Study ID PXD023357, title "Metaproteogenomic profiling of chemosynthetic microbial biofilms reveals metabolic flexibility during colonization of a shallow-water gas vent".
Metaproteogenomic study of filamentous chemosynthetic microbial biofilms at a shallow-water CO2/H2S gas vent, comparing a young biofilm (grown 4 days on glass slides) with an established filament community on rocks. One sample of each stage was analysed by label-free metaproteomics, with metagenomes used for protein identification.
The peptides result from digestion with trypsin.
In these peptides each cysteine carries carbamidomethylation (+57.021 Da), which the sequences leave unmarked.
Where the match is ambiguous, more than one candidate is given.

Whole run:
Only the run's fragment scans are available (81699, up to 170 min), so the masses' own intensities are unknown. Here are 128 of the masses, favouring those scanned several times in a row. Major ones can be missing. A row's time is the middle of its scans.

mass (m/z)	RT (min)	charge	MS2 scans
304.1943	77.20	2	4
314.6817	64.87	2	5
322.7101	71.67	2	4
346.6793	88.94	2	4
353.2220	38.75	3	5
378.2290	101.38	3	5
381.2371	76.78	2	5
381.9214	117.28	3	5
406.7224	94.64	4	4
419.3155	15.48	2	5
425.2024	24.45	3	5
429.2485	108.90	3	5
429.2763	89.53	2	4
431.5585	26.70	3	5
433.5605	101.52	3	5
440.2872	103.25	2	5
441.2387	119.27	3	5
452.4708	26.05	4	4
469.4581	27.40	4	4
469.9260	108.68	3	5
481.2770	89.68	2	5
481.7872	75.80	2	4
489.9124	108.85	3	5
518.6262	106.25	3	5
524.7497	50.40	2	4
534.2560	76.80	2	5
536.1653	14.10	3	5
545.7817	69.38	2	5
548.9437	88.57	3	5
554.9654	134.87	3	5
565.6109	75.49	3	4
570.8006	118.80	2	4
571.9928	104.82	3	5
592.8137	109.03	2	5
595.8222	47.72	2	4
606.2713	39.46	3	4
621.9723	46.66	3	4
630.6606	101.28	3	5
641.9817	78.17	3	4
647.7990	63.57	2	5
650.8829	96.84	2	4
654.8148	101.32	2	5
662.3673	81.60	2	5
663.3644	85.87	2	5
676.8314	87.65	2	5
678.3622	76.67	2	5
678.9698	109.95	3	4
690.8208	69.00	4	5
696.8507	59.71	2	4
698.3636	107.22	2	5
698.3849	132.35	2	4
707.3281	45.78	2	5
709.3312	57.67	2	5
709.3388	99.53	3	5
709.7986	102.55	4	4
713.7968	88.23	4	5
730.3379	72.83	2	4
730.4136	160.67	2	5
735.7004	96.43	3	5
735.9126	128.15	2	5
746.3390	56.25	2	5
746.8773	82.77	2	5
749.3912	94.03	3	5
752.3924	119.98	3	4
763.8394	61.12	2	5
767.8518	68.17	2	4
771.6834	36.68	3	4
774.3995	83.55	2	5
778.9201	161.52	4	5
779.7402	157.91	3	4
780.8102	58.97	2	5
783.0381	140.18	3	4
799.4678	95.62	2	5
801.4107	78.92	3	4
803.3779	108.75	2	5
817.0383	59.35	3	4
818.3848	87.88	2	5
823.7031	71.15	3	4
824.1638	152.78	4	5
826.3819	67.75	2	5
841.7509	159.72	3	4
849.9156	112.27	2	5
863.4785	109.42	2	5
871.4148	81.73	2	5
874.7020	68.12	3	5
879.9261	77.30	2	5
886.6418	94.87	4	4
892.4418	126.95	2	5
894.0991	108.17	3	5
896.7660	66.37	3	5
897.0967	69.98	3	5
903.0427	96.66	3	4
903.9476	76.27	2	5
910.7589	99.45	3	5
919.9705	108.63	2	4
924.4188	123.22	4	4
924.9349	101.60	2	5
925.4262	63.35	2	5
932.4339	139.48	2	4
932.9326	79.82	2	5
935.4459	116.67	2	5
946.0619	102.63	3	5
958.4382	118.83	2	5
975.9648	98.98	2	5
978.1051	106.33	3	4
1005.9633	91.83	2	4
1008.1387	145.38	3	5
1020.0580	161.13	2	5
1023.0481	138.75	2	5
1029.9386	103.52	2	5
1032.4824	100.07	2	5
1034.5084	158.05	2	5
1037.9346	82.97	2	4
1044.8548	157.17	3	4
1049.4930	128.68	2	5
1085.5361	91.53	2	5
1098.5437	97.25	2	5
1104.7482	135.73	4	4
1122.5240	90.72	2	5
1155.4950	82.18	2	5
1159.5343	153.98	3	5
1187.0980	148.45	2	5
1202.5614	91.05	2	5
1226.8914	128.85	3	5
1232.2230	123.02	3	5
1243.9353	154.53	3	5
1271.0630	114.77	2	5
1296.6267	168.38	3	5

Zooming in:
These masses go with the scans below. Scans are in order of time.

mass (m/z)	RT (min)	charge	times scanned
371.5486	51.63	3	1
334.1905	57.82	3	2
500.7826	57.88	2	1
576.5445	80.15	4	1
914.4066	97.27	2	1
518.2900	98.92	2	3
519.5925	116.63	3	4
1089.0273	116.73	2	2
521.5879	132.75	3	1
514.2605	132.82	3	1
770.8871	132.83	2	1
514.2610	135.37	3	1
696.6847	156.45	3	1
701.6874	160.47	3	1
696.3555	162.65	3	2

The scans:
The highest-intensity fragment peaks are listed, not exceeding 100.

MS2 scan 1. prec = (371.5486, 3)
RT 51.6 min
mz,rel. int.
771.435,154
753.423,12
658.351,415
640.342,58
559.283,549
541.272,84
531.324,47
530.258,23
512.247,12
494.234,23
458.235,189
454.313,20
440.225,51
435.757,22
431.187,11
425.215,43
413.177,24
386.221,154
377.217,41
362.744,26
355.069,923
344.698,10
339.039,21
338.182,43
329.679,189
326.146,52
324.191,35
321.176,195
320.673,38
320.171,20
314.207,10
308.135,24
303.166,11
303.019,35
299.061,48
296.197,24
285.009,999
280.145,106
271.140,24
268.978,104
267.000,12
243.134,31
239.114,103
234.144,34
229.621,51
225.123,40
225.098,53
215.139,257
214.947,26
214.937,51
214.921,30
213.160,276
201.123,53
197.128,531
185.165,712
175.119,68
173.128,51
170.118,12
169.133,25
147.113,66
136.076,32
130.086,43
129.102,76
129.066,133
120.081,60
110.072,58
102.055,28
Ranking:
- DIILVTHSSK (secure)
Matched peaks: {"y5": 559.283, "y6": 658.351, "y3": 321.176, "y6(2+)": 329.679, "y4": 458.235, "y7(2+)": 386.221, "y7": 771.435, "y5(2+)": 280.145, "y5-18": 541.272, "y1-18": 129.102, "y1": 147.113, "immonium H": 110.072, "y6-18": 640.342, "a2": 201.123, "internal THS": 326.146, "y4-18": 440.225, "y4(2+)": 229.621, "y1-17": 130.086, "internal VTHS": 425.215, "internal VTH": 338.182, "y7-18(2+)": 377.217, "y6-18(2+)": 320.673, "b3-18": 324.191, "y2": 234.144, "internal THS-18": 308.135, "internal THSS": 413.177, "y5-18(2+)": 271.140, "internal VTH-18": 320.171, "y7-18": 753.423, "y3-18": 303.166, "a3": 314.207}

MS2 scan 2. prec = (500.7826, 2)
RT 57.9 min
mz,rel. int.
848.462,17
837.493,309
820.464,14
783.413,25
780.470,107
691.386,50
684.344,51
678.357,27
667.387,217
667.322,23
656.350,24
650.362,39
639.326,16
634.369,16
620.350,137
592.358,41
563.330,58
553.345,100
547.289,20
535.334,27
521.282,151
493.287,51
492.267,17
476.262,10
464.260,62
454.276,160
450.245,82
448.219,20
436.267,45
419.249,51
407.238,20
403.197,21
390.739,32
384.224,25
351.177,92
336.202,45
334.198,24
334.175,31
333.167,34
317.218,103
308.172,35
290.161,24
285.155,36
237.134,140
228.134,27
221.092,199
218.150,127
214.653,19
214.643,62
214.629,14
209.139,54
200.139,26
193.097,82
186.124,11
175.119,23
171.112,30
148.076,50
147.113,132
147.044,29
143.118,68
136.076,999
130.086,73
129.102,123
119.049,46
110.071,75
Ranking:
- YGLNVHVAK (secure)
Matched peaks: {"immonium Y": 136.076, "y8": 837.493, "y6": 667.387, "b2": 221.092, "y4": 454.276, "internal VH": 237.134, "y1": 147.113, "y2": 218.150, "y1-18": 129.102, "y7": 780.470, "y3": 317.218, "y5": 553.345, "internal NVH": 351.177, "a2": 193.097, "internal NVHV": 450.245, "immonium H": 110.071, "y1-17": 130.086, "internal GL-28": 143.118, "internal LNVH": 464.260, "internal VH-28": 209.139, "y8(2+)": 419.249, "b6": 684.344, "internal VHV": 336.202, "y4-18": 436.267, "y6-17": 650.362, "internal GLN": 285.155, "internal HVA": 308.172, "y7(2+)": 390.739, "b3": 334.175, "internal GL": 171.112, "internal LN": 228.134, "y2-18": 200.139, "internal GLNV": 384.224, "b7": 783.413, "a6": 656.350, "y6(2+)": 334.198, "b6-17": 667.322, "internal VHVA": 407.238, "b4": 448.219, "b5": 547.289, "p-17(2+)": 492.267, "y8-17": 820.464}

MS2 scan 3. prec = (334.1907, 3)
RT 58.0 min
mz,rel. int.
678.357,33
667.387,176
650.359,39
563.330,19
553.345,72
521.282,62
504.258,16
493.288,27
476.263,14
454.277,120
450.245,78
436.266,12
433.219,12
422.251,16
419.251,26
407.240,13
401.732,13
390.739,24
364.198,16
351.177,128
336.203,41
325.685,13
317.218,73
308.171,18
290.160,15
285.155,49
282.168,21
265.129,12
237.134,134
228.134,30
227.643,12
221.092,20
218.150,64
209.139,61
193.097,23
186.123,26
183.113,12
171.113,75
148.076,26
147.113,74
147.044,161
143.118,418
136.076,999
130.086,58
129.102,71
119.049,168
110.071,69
The same neutral mass as scan 2, in a different charge state and at about the same time. Shared peaks include that scan's y1, y2, y3, y4, y5, y6, y7(2+) and y8(2+).
Ranking:
- YGLNVHVAK (secure)
Matched peaks: {"immonium Y": 136.076, "internal GL-28": 143.118, "y6": 667.387, "internal VH": 237.134, "internal NVH": 351.177, "y4": 454.277, "internal NVHV": 450.245, "internal GL": 171.113, "y1": 147.113, "y3": 317.218, "y5": 553.345, "y1-18": 129.102, "immonium H": 110.071, "y2": 218.150, "internal VH-28": 209.139, "y1-17": 130.086, "internal GLN": 285.155, "internal VHV": 336.203, "y6-17": 650.359, "internal LN": 228.134, "y8(2+)": 419.251, "y7(2+)": 390.739, "a2": 193.097, "b2": 221.092, "internal HVA": 308.171, "internal VHVA": 407.240, "y6-17(2+)": 325.685, "y4-18": 436.266, "y4(2+)": 227.643}

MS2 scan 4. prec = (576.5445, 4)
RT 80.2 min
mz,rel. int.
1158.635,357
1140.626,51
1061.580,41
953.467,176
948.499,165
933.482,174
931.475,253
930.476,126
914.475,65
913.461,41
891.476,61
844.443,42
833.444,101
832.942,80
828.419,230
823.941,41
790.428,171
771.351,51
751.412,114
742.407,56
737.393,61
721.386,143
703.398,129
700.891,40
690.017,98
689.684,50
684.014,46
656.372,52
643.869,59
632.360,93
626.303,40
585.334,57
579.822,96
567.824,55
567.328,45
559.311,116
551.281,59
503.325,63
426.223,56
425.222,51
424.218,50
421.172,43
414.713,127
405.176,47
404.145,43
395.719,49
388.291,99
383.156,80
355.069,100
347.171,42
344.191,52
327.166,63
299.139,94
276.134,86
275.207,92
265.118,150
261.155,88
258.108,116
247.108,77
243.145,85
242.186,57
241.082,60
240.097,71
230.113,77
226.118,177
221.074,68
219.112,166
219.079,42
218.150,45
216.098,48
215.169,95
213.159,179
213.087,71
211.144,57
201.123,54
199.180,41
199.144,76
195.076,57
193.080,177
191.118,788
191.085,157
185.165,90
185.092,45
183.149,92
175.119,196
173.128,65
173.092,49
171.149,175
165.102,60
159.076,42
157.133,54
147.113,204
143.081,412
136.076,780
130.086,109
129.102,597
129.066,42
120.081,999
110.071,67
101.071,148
Ranking:
- AFQEYYTNKPLGSATEDLKK (secure)
Matched peaks: {"immonium F": 120.081, "a2": 191.118, "immonium Y": 136.076, "y1-18": 129.102, "y11": 1158.635, "y9-17": 931.475, "y1": 147.113, "b2": 219.112, "y9": 948.499, "internal YT": 265.118, "immonium Q": 101.071, "internal QE": 258.108, "y14(2+)": 751.412, "y1-17": 130.086, "y15(2+)+i": 833.444, "y3": 388.291, "y11(2+)": 579.822, "y5": 632.360, "internal PL-28": 183.149, "y2": 275.207, "internal FQ": 276.134, "internal NK": 243.145, "y15(2+)": 832.942, "internal QE-28": 230.113, "internal YT-18": 247.108, "internal QE-18": 240.097, "y16(2+)": 914.475, "y8": 891.476, "y12(2+)": 643.869, "internal PL": 211.144, "internal LK": 242.186, "y14-18(2+)": 742.407, "internal TNK": 344.191, "y11-18": 1140.626, "internal AT": 173.092, "internal TN": 216.098, "internal FQE": 405.176, "internal QEY": 421.172, "internal SA": 159.076, "b3": 347.171, "y10": 1061.580, "y15-18(2+)": 823.941, "y13(2+)": 700.891}

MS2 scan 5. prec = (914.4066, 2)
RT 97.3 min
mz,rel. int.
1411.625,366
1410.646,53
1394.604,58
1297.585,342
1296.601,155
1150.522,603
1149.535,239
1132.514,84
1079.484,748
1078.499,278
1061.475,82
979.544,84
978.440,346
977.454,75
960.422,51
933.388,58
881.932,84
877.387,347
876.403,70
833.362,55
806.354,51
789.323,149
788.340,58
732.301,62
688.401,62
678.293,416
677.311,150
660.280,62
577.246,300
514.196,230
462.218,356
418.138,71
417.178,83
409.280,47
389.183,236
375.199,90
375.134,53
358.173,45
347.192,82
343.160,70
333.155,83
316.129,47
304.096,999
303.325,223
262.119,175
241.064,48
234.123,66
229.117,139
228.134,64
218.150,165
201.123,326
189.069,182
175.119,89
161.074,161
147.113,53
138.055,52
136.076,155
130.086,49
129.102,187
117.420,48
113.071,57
Ranking:
- GMDINFATTAS(+27.99)TNEEAK (uncertain)
- GMDINFATTAST(+27.99)NEEAK (uncertain)
These differ only in where the modification sits.
Matched peaks (first sequence): {"b3": 304.096, "y10": 1079.484, "y11": 1150.522, "b6": 678.293, "y13": 1411.625, "y8": 877.387, "y9": 978.440, "y12": 1297.585, "y2-17": 201.123, "a4": 389.183, "b5-17": 514.196, "y1-18": 129.102, "b2": 189.069, "internal NF": 262.119, "y2": 218.150, "a2": 161.074, "y7-17": 789.323, "internal DI": 229.117, "internal INF": 375.199, "y11-18": 1132.514, "internal NFA": 333.155, "b4": 417.178, "y3": 347.192, "y10-18": 1061.475, "internal DIN": 343.160, "internal NF-28": 234.123, "internal IN": 228.134, "b6-18": 660.280, "b7-17": 732.301, "y7-18": 788.340, "y13-17": 1394.604, "y1": 147.113, "y7": 806.354, "y9-18": 960.422, "y1-17": 130.086}

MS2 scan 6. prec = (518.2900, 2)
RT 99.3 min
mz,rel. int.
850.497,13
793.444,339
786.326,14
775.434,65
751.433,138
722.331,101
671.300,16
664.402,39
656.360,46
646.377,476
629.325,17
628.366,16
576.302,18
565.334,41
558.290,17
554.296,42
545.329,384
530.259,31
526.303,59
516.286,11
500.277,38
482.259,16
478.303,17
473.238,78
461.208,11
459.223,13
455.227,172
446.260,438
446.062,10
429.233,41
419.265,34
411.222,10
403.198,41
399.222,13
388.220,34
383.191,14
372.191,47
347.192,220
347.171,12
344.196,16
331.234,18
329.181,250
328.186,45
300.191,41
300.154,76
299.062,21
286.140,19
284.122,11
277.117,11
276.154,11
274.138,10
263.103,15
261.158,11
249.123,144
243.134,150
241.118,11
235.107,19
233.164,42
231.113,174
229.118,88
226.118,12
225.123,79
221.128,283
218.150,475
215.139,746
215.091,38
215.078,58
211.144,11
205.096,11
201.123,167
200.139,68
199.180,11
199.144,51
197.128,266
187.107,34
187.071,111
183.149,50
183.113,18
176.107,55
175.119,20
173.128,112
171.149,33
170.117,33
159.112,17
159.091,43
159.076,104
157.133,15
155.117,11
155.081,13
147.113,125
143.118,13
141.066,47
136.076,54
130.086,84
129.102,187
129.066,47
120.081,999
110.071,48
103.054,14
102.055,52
Ranking:
- ELFTVVEAK (secure)
Matched peaks: {"immonium F": 120.081, "a2": 215.139, "y6": 646.377, "y2": 218.150, "y4": 446.260, "y5": 545.329, "y7": 793.444, "internal FT-28": 221.128, "y3-18": 329.181, "y3": 347.192, "y1-18": 129.102, "internal FT-18": 231.113, "y2-17": 201.123, "b2": 243.134, "internal FT": 249.123, "y1": 147.113, "internal VE": 229.118, "y1-17": 130.086, "b2-18": 225.123, "b4-18": 473.238, "internal VEA": 300.154, "y2-18": 200.139, "y7-18": 775.434, "a1": 102.055, "internal VV": 199.144, "b3-18": 372.191, "internal VVE": 328.186, "internal LF-28": 233.164, "y4-17": 429.233, "internal TVV": 300.191, "y7-18(2+)": 388.220, "internal VV-28": 171.149, "y6-18": 628.366, "internal VVEA": 399.222, "internal LF": 261.158}

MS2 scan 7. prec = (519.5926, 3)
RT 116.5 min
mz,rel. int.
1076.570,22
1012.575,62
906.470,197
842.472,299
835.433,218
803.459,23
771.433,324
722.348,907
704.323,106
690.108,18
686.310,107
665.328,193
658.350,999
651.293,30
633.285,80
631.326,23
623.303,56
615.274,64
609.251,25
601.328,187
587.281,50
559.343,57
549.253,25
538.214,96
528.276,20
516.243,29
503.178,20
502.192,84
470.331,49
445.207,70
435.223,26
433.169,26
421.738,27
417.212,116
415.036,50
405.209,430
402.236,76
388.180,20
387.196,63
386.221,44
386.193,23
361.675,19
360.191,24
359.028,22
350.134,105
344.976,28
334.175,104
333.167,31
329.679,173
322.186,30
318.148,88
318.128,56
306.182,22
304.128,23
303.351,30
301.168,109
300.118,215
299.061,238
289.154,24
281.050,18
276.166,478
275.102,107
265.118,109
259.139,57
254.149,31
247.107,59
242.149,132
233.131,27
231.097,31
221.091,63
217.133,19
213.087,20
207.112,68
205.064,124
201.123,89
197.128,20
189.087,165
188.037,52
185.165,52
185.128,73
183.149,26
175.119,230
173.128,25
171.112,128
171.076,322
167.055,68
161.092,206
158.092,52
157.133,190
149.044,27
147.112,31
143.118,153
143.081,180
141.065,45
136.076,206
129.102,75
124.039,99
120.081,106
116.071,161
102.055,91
Ranking:
- STEYGIALGM(+15.99)IETR (secure)
Matched peaks: {"y6-64": 658.350, "y2": 276.166, "y3": 405.209, "y7-64": 771.433, "b2-18": 171.076, "y8-64": 842.472, "y1": 175.119, "b3-18": 300.118, "immonium Y": 136.076, "a2": 161.092, "y8": 906.470, "y5": 665.328, "internal IA-28": 157.133, "y5-64": 601.328, "y6-64(2+)": 329.679, "b2": 189.087, "internal GI-28": 143.118, "internal GIA": 242.149, "internal GI": 171.112, "internal GM(+15.99)": 205.064, "y5-64(2+)": 301.168, "b7-18": 704.323, "internal EYG": 350.134, "internal YGI": 334.175, "b5": 538.214, "immonium E": 102.055, "internal LGM(+15.99)": 318.148, "b6-18": 633.285, "internal IA": 185.128, "internal YG": 221.091, "y3-18": 387.196, "y10-64": 1012.575, "y2-17": 259.139, "a6": 623.303, "b3": 318.128, "y1-17": 158.092, "y5(2+)": 333.167, "internal TE": 231.097, "b6": 651.293, "y10": 1076.570, "internal TE-18": 213.087, "y3-17": 388.180, "y6(2+)": 361.675}

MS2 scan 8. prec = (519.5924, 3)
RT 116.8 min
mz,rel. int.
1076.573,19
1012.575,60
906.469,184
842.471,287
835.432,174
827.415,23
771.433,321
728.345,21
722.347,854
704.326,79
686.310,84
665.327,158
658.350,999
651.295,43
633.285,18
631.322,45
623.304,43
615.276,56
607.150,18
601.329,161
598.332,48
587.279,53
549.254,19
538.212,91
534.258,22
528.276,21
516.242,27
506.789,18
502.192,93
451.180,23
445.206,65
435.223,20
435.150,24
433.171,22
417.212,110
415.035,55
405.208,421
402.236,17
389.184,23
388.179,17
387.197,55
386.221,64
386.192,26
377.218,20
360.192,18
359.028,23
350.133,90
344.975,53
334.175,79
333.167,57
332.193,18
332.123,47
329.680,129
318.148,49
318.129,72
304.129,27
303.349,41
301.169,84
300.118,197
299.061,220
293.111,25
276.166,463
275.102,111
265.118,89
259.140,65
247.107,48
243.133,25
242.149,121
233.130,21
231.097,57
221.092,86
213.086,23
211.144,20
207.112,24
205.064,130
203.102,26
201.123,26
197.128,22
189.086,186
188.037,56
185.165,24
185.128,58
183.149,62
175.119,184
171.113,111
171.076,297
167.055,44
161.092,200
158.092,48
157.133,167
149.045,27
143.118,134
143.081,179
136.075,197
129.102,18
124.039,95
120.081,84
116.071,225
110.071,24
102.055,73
Same precursor as scan 7 and at about the same time. Shared peaks include that scan's b6, y1, y2, y3, y5, y5(2+), y8 and y10.
Ranking:
- STEYGIALGM(+15.99)IETR (secure)
Matched peaks: {"y6-64": 658.350, "y2": 276.166, "y3": 405.208, "y7-64": 771.433, "b2-18": 171.076, "y8-64": 842.471, "a2": 161.092, "immonium Y": 136.075, "b3-18": 300.118, "b2": 189.086, "y1": 175.119, "y8": 906.469, "internal IA-28": 157.133, "y5-64": 601.329, "y5": 665.327, "internal GI-28": 143.118, "internal GM(+15.99)": 205.064, "internal GIA": 242.149, "internal EY-18": 275.102, "internal GI": 171.113, "b5": 538.212, "internal EYG": 350.133, "internal EY-28": 265.118, "internal YG": 221.092, "y5-64(2+)": 301.169, "internal YGI": 334.175, "b7-18": 704.326, "immonium E": 102.055, "b3": 318.129, "y2-17": 259.140, "y10-64": 1012.575, "internal IA": 185.128, "y5(2+)": 333.167, "internal TE": 231.097, "y3-18": 387.197, "internal LGM(+15.99)": 318.148, "y1-17": 158.092, "internal EYG-18": 332.123, "a6": 623.304, "b6": 651.295, "internal TE-28": 203.102, "internal IE": 243.133, "internal EY": 293.111, "internal TE-18": 213.086, "internal TEYG": 451.180, "internal ALGM(+15.99)": 389.184, "y10": 1076.573, "b6-18": 633.285, "y3-17": 388.179}

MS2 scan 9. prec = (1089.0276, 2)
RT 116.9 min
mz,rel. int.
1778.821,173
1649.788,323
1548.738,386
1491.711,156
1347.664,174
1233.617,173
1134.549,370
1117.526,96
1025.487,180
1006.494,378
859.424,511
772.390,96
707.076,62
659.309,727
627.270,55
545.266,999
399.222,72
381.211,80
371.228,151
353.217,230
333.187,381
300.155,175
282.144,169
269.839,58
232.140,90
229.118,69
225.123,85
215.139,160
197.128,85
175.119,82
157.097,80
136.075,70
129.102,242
Ranking:
- EIGVETGGSNVQFSINPESGR (secure)
Matched peaks: {"y5": 545.266, "y6": 659.309, "y8": 859.424, "y15": 1548.738, "y9": 1006.494, "y10": 1134.549, "y16": 1649.788, "internal GV-28": 129.102, "b11-18": 1025.487, "b3": 300.155, "y12": 1347.664, "y11": 1233.617, "y17": 1778.821, "b3-18": 282.144, "a2": 215.139, "y14": 1491.711, "a4": 371.228, "y10-17": 1117.526, "y7": 772.390, "y2": 232.140, "b2-18": 225.123, "y1": 175.119, "internal GV": 157.097, "b4-18": 381.211, "b4": 399.222, "internal VE": 229.118}

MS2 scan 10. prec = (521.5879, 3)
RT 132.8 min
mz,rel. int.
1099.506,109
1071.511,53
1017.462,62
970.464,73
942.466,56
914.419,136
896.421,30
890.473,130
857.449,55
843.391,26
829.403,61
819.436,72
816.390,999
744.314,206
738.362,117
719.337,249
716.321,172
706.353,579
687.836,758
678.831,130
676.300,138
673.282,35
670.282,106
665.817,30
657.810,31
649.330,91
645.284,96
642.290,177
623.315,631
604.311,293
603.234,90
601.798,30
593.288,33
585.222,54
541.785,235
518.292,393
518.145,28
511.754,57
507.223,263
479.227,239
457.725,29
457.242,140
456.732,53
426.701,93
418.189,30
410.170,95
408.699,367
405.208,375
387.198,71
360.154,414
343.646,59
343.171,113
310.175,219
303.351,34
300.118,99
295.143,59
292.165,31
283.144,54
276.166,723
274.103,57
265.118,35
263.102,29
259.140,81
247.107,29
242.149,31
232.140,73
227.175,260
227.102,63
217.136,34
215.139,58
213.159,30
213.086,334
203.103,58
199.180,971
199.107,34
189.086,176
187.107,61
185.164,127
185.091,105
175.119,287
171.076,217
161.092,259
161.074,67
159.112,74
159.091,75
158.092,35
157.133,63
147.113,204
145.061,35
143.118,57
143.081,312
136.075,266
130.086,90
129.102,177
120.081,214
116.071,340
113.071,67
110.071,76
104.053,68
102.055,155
Ranking: no peptide assigned

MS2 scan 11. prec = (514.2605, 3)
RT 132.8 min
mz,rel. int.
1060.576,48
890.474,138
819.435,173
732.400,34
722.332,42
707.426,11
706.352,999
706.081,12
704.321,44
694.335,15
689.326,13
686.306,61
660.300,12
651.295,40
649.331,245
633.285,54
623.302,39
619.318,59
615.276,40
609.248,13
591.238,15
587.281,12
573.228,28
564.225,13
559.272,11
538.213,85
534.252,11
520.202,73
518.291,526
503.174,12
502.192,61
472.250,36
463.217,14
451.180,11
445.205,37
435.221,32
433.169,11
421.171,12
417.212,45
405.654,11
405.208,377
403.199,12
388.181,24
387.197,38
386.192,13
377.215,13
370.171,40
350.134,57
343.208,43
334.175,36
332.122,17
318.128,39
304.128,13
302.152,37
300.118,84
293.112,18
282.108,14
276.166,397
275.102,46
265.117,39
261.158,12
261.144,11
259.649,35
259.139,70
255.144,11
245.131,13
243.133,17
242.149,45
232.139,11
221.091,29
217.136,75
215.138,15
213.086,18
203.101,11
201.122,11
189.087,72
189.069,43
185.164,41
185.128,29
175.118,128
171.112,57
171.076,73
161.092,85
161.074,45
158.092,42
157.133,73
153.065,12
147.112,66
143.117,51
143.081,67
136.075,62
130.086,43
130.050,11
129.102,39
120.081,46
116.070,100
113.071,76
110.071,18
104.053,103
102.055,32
Against scan 8, this peptide measures about 16.00 Da lighter. Shared peaks include that scan's b2, b3, b5, b6, y1, y2 and y3. Moved by the same mass: scan 8's y5 to 649.331, y8 to 890.474, y10 to 1060.576.
Ranking:
- STEYGIALGMIETR (secure)
Matched peaks: {"y6": 706.352, "y4": 518.291, "y2": 276.166, "y3": 405.208, "y5": 649.331, "y7": 819.435, "y8": 890.474, "y1": 175.118, "immonium M": 104.053, "a2": 161.092, "b5": 538.213, "b3-18": 300.118, "internal MI-28": 217.136, "b5-18": 520.202, "b2-18": 171.076, "internal IA-28": 157.133, "b2": 189.087, "y2-17": 259.139, "immonium Y": 136.075, "internal EYG": 350.134, "internal GI": 171.112, "b6-18": 633.285, "internal GI-28": 143.117, "y10": 1060.576, "internal EY-18": 275.102, "internal GM-28": 161.074, "internal GIA": 242.149, "b7-18": 704.321, "internal GM": 189.069, "y1-17": 158.092, "b7": 722.332, "b6": 651.295, "a6": 623.302, "internal EY-28": 265.117, "b3": 318.128, "y3-18": 387.197, "internal LGM": 302.152, "internal YGI": 334.175, "y4(2+)": 259.649, "immonium E": 102.055, "internal IA": 185.128, "internal YG": 221.091, "y3-17": 388.181, "internal EY": 293.112, "internal EYG-18": 332.122, "internal IE": 243.133, "internal IE-28": 215.138, "a7": 694.335, "internal EYGI": 463.217, "internal MI": 245.131, "y6-17": 689.326, "internal TEYG": 451.180}

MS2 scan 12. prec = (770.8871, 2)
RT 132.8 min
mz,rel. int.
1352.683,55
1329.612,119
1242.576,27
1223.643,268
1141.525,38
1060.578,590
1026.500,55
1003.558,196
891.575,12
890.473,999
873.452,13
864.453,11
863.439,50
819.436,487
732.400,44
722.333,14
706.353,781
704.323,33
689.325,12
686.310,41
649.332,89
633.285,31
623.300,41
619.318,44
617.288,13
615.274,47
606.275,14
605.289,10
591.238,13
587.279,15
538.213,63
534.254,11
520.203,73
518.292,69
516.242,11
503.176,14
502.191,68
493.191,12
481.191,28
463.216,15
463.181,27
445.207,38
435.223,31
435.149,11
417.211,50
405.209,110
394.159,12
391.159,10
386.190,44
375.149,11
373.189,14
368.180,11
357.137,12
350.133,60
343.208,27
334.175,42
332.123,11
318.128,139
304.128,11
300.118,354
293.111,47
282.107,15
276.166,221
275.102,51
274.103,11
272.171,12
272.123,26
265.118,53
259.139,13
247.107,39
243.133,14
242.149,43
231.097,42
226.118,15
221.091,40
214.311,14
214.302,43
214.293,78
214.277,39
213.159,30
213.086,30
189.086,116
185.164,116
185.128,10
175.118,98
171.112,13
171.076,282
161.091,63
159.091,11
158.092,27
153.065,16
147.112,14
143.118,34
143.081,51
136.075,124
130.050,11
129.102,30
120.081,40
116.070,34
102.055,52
The same neutral mass as scan 11, at another charge and at about the same time. Shared peaks include scan 11's y2, y3, y4, y5, y6, y7, y8 and y10.
Ranking:
- STEYGIALGMIETR (secure)
Matched peaks: {"y8": 890.473, "y6": 706.353, "y10": 1060.578, "y7": 819.436, "b3-18": 300.118, "b2-18": 171.076, "y11": 1223.643, "y2": 276.166, "y9": 1003.558, "b3": 318.128, "immonium Y": 136.075, "b2": 189.086, "y3": 405.209, "y1": 175.118, "y5": 649.332, "b5-18": 520.203, "y4": 518.292, "b5": 538.213, "a2": 161.091, "internal EYG": 350.133, "y12": 1352.683, "internal EY-28": 265.118, "immonium E": 102.055, "internal EY-18": 275.102, "internal EY": 293.111, "internal GIA": 242.149, "internal YGI": 334.175, "internal TE": 231.097, "internal YG": 221.091, "internal GI-28": 143.118, "b7-18": 704.323, "b6-18": 633.285, "internal TE-18": 213.086, "b4": 481.191, "b4-18": 463.181, "y1-17": 158.092, "internal EYGI": 463.216, "internal IE": 243.133, "internal ALGM": 373.189, "b7": 722.333, "y2-17": 259.139, "y8-17": 873.452, "internal GI": 171.112, "internal TEY": 394.159, "y6-17": 689.325, "internal EYG-18": 332.123, "internal IA": 185.128}

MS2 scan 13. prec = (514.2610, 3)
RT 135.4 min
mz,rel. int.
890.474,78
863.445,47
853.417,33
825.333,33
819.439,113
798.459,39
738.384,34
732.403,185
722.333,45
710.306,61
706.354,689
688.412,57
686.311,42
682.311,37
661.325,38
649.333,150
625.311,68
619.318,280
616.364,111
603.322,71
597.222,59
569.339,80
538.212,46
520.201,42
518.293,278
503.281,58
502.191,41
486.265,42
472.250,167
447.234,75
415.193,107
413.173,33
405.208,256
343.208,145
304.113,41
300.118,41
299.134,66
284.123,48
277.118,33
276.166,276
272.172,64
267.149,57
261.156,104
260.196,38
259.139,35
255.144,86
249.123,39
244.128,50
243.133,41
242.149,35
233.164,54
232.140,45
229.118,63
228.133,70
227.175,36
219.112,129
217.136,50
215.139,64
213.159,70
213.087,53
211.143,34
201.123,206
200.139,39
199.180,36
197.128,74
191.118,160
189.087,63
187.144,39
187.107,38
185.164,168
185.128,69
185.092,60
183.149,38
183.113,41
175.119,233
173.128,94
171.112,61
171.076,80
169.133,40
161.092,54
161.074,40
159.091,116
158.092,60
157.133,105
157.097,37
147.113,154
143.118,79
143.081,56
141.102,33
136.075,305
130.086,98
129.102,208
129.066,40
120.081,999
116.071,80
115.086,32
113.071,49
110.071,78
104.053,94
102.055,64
Same precursor as scan 11, but 3 min later. The peaks in common include that scan's y1, y2, y3, y4, y5, y6, y7 and y8.
Ranking:
- STEYGIALGMIETR (secure)
Matched peaks: {"y6": 706.354, "immonium Y": 136.075, "y4": 518.293, "y2": 276.166, "y3": 405.208, "y1": 175.119, "y5": 649.333, "y7": 819.439, "immonium M": 104.053, "b2-18": 171.076, "y8": 890.474, "y11-18(2+)": 603.322, "immonium E": 102.055, "b2": 189.087, "y1-17": 158.092, "a2": 161.092, "b5": 538.212, "b7": 722.333, "b5-18": 520.201, "b3-18": 300.118, "internal GIA": 242.149, "y2-17": 259.139}

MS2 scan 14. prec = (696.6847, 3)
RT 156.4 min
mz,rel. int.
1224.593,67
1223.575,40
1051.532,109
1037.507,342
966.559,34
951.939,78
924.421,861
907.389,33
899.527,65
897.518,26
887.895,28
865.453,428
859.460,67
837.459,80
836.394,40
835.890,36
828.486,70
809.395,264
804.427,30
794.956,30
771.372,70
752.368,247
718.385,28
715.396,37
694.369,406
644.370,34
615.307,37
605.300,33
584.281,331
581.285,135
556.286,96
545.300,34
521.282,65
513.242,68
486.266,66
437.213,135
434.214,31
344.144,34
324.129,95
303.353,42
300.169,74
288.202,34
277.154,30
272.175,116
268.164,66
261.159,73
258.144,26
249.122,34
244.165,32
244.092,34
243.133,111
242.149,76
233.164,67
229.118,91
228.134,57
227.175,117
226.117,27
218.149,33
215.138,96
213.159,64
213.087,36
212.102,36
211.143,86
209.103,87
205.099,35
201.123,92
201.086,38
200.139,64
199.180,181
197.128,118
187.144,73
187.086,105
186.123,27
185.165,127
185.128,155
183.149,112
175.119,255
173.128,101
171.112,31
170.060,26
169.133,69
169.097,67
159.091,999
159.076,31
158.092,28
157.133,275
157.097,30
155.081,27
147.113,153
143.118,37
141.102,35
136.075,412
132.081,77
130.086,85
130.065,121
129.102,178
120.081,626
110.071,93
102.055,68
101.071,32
Ranking:
- AHDLFPALWLN(+0.98)DLFMQR (secure)
Matched peaks: {"immonium W": 159.091, "y7": 924.421, "immonium F": 120.081, "b8": 865.453, "y5": 694.369, "y8": 1037.507, "b5": 584.281, "internal AL-28": 157.133, "y6": 809.395, "y1": 175.119, "b7": 752.368, "internal AL": 185.128, "y4": 581.285, "b4": 437.213, "internal LW-28": 272.175, "b9": 1051.532, "a5": 556.286, "b3": 324.129, "immonium H": 110.071, "internal DL-28": 201.123, "internal DL": 229.118, "b2": 209.103, "a8": 837.459, "internal LW": 300.169, "internal LF": 261.159, "internal HDLF": 513.242, "internal LF-28": 233.164, "internal PA": 169.097, "y9": 1223.575, "internal PA-28": 141.102, "internal LN(+0.98)D": 344.144, "y7-17": 907.389, "immonium Q": 101.071, "y3": 434.214, "y1-17": 158.092}

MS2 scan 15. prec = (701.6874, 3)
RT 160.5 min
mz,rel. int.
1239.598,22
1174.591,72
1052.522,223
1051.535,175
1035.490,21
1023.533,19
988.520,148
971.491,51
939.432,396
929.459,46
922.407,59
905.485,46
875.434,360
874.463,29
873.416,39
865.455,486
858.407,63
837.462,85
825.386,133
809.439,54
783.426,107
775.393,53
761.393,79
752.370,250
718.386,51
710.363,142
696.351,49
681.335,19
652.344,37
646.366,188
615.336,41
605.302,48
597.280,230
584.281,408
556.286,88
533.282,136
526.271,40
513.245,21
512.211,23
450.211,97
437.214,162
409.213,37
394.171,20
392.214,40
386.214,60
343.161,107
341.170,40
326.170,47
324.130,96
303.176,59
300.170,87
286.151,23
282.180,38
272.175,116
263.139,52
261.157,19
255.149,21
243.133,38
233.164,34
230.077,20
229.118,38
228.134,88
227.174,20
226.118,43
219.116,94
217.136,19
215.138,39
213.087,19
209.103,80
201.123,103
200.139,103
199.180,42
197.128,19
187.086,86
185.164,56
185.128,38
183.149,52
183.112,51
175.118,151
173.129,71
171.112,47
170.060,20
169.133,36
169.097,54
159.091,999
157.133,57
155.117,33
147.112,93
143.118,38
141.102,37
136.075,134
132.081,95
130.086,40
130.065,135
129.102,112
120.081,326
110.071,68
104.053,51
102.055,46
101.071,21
Compared with scan 14, this peptide measures about 15.01 Da heavier. Recurring here: that scan's b2, b3, b4, b5, b7, b8, b9 and y1. Moved by the same mass: scan 14's y7 to 939.432, y8 to 1052.522.
Ranking:
- AHDLFPALWLNDLFM(+15.99)QR (secure)
Matched peaks: {"immonium W": 159.091, "b8": 865.455, "b5": 584.281, "y7": 939.432, "y7-64": 875.434, "immonium F": 120.081, "b7": 752.370, "y4": 597.280, "y8": 1052.522, "y5-64": 646.366, "b9": 1051.535, "b4": 437.214, "y1": 175.118, "y8-64": 988.520, "y5": 710.363, "y4-64": 533.282, "y6": 825.386, "internal LW-28": 272.175, "internal LND": 343.161, "internal DL-28": 201.123, "internal LN-28": 200.139, "y3": 450.211, "b3": 324.130, "a5": 556.286, "internal LN": 228.134, "internal LW": 300.170, "a8": 837.462, "b2": 209.103, "y6-64": 761.393, "y9-64": 1174.591, "immonium H": 110.071, "y3-64": 386.214, "y7-17": 922.407, "y2": 303.176, "internal AL-28": 157.133, "internal PA": 169.097, "immonium M": 104.053, "b6(2+)": 341.170, "b9(2+)": 526.271, "internal DL": 229.118, "internal AL": 185.128, "internal PAL": 282.180, "internal PA-28": 141.102, "internal LF-28": 233.164, "y2-17": 286.151, "immonium Q": 101.071, "internal HDLF": 513.245, "y8-17": 1035.490, "internal ND": 230.077, "b6": 681.335, "a9": 1023.533, "internal LF": 261.157}

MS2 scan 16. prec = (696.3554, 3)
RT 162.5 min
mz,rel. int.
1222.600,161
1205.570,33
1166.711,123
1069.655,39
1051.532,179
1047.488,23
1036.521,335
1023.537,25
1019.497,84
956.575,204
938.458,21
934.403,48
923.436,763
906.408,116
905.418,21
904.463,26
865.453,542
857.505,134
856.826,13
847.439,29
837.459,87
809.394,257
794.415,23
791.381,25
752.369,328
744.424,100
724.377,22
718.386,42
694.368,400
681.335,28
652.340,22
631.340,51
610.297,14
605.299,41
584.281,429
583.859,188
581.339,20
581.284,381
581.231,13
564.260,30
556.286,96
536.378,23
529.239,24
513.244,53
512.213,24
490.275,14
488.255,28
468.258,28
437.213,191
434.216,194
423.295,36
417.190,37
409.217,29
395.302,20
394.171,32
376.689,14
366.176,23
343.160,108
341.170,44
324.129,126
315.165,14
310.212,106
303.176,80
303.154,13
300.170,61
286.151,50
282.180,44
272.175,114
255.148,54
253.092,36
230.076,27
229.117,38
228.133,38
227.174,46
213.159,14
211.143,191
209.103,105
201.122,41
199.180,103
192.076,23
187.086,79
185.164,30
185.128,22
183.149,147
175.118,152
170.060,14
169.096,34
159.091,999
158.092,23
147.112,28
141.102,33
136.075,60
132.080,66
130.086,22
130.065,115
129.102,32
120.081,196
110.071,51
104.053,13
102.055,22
Compared with scan 14, the neutral mass is about 0.99 Da lighter. Shared peaks include scan 14's b7, b8, b9, y1, y3, y4, y5 and y6. Moved by the same mass: that scan's y7 to 923.436, y8 to 1036.521, y9 to 1222.600.
Ranking:
- AHDLFPALWLNDLFMQR (secure)
Matched peaks: {"immonium W": 159.091, "y7": 923.436, "b8": 865.453, "b5": 584.281, "y5": 694.368, "y4": 581.284, "y8": 1036.521, "b7": 752.369, "y6": 809.394, "immonium F": 120.081, "y3": 434.216, "b4": 437.213, "b9": 1051.532, "y9": 1222.600, "y1": 175.118, "b3": 324.129, "y7-17": 906.408, "internal LW-28": 272.175, "internal LND": 343.160, "b2": 209.103, "a5": 556.286, "a8": 837.459, "y8-17": 1019.497, "y2": 303.176, "internal LW": 300.170, "internal HDLF": 513.244, "immonium H": 110.071, "y2-17": 286.151, "b6(2+)": 341.170, "internal PAL": 282.180, "internal DL-28": 201.122, "internal LN": 228.133, "internal DL": 229.117, "y3-17": 417.190, "internal HD": 253.092, "internal PA": 169.096, "y9-17": 1205.570, "internal PA-28": 141.102, "y4-17": 564.260, "b8-18": 847.439, "a4": 409.217, "b6": 681.335, "internal PALW": 468.258, "internal ND": 230.076, "a9": 1023.537, "y6-18": 791.381, "internal WLND": 529.239, "y1-17": 158.092, "internal HDL": 366.176, "a7": 724.377, "internal AL": 185.128, "y7-18": 905.418, "internal PALWL": 581.339, "b7(2+)": 376.689, "immonium M": 104.053}

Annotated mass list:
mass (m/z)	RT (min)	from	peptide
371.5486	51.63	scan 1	DIILVTHSSK
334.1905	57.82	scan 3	YGLNVHVAK
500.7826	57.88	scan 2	YGLNVHVAK
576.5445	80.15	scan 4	AFQEYYTNKPLGSATEDLKK
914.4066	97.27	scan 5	GMDINFATTAS(+27.99)TNEEAK (site uncertain)
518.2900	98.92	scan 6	ELFTVVEAK
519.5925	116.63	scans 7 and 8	STEYGIALGM(+15.99)IETR
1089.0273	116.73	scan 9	EIGVETGGSNVQFSINPESGR
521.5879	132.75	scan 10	no label
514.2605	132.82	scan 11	STEYGIALGMIETR
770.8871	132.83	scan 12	STEYGIALGMIETR
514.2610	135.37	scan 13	STEYGIALGMIETR
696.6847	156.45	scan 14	AHDLFPALWLN(+0.98)DLFMQR
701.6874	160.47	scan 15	AHDLFPALWLNDLFM(+15.99)QR
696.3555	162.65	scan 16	AHDLFPALWLNDLFMQR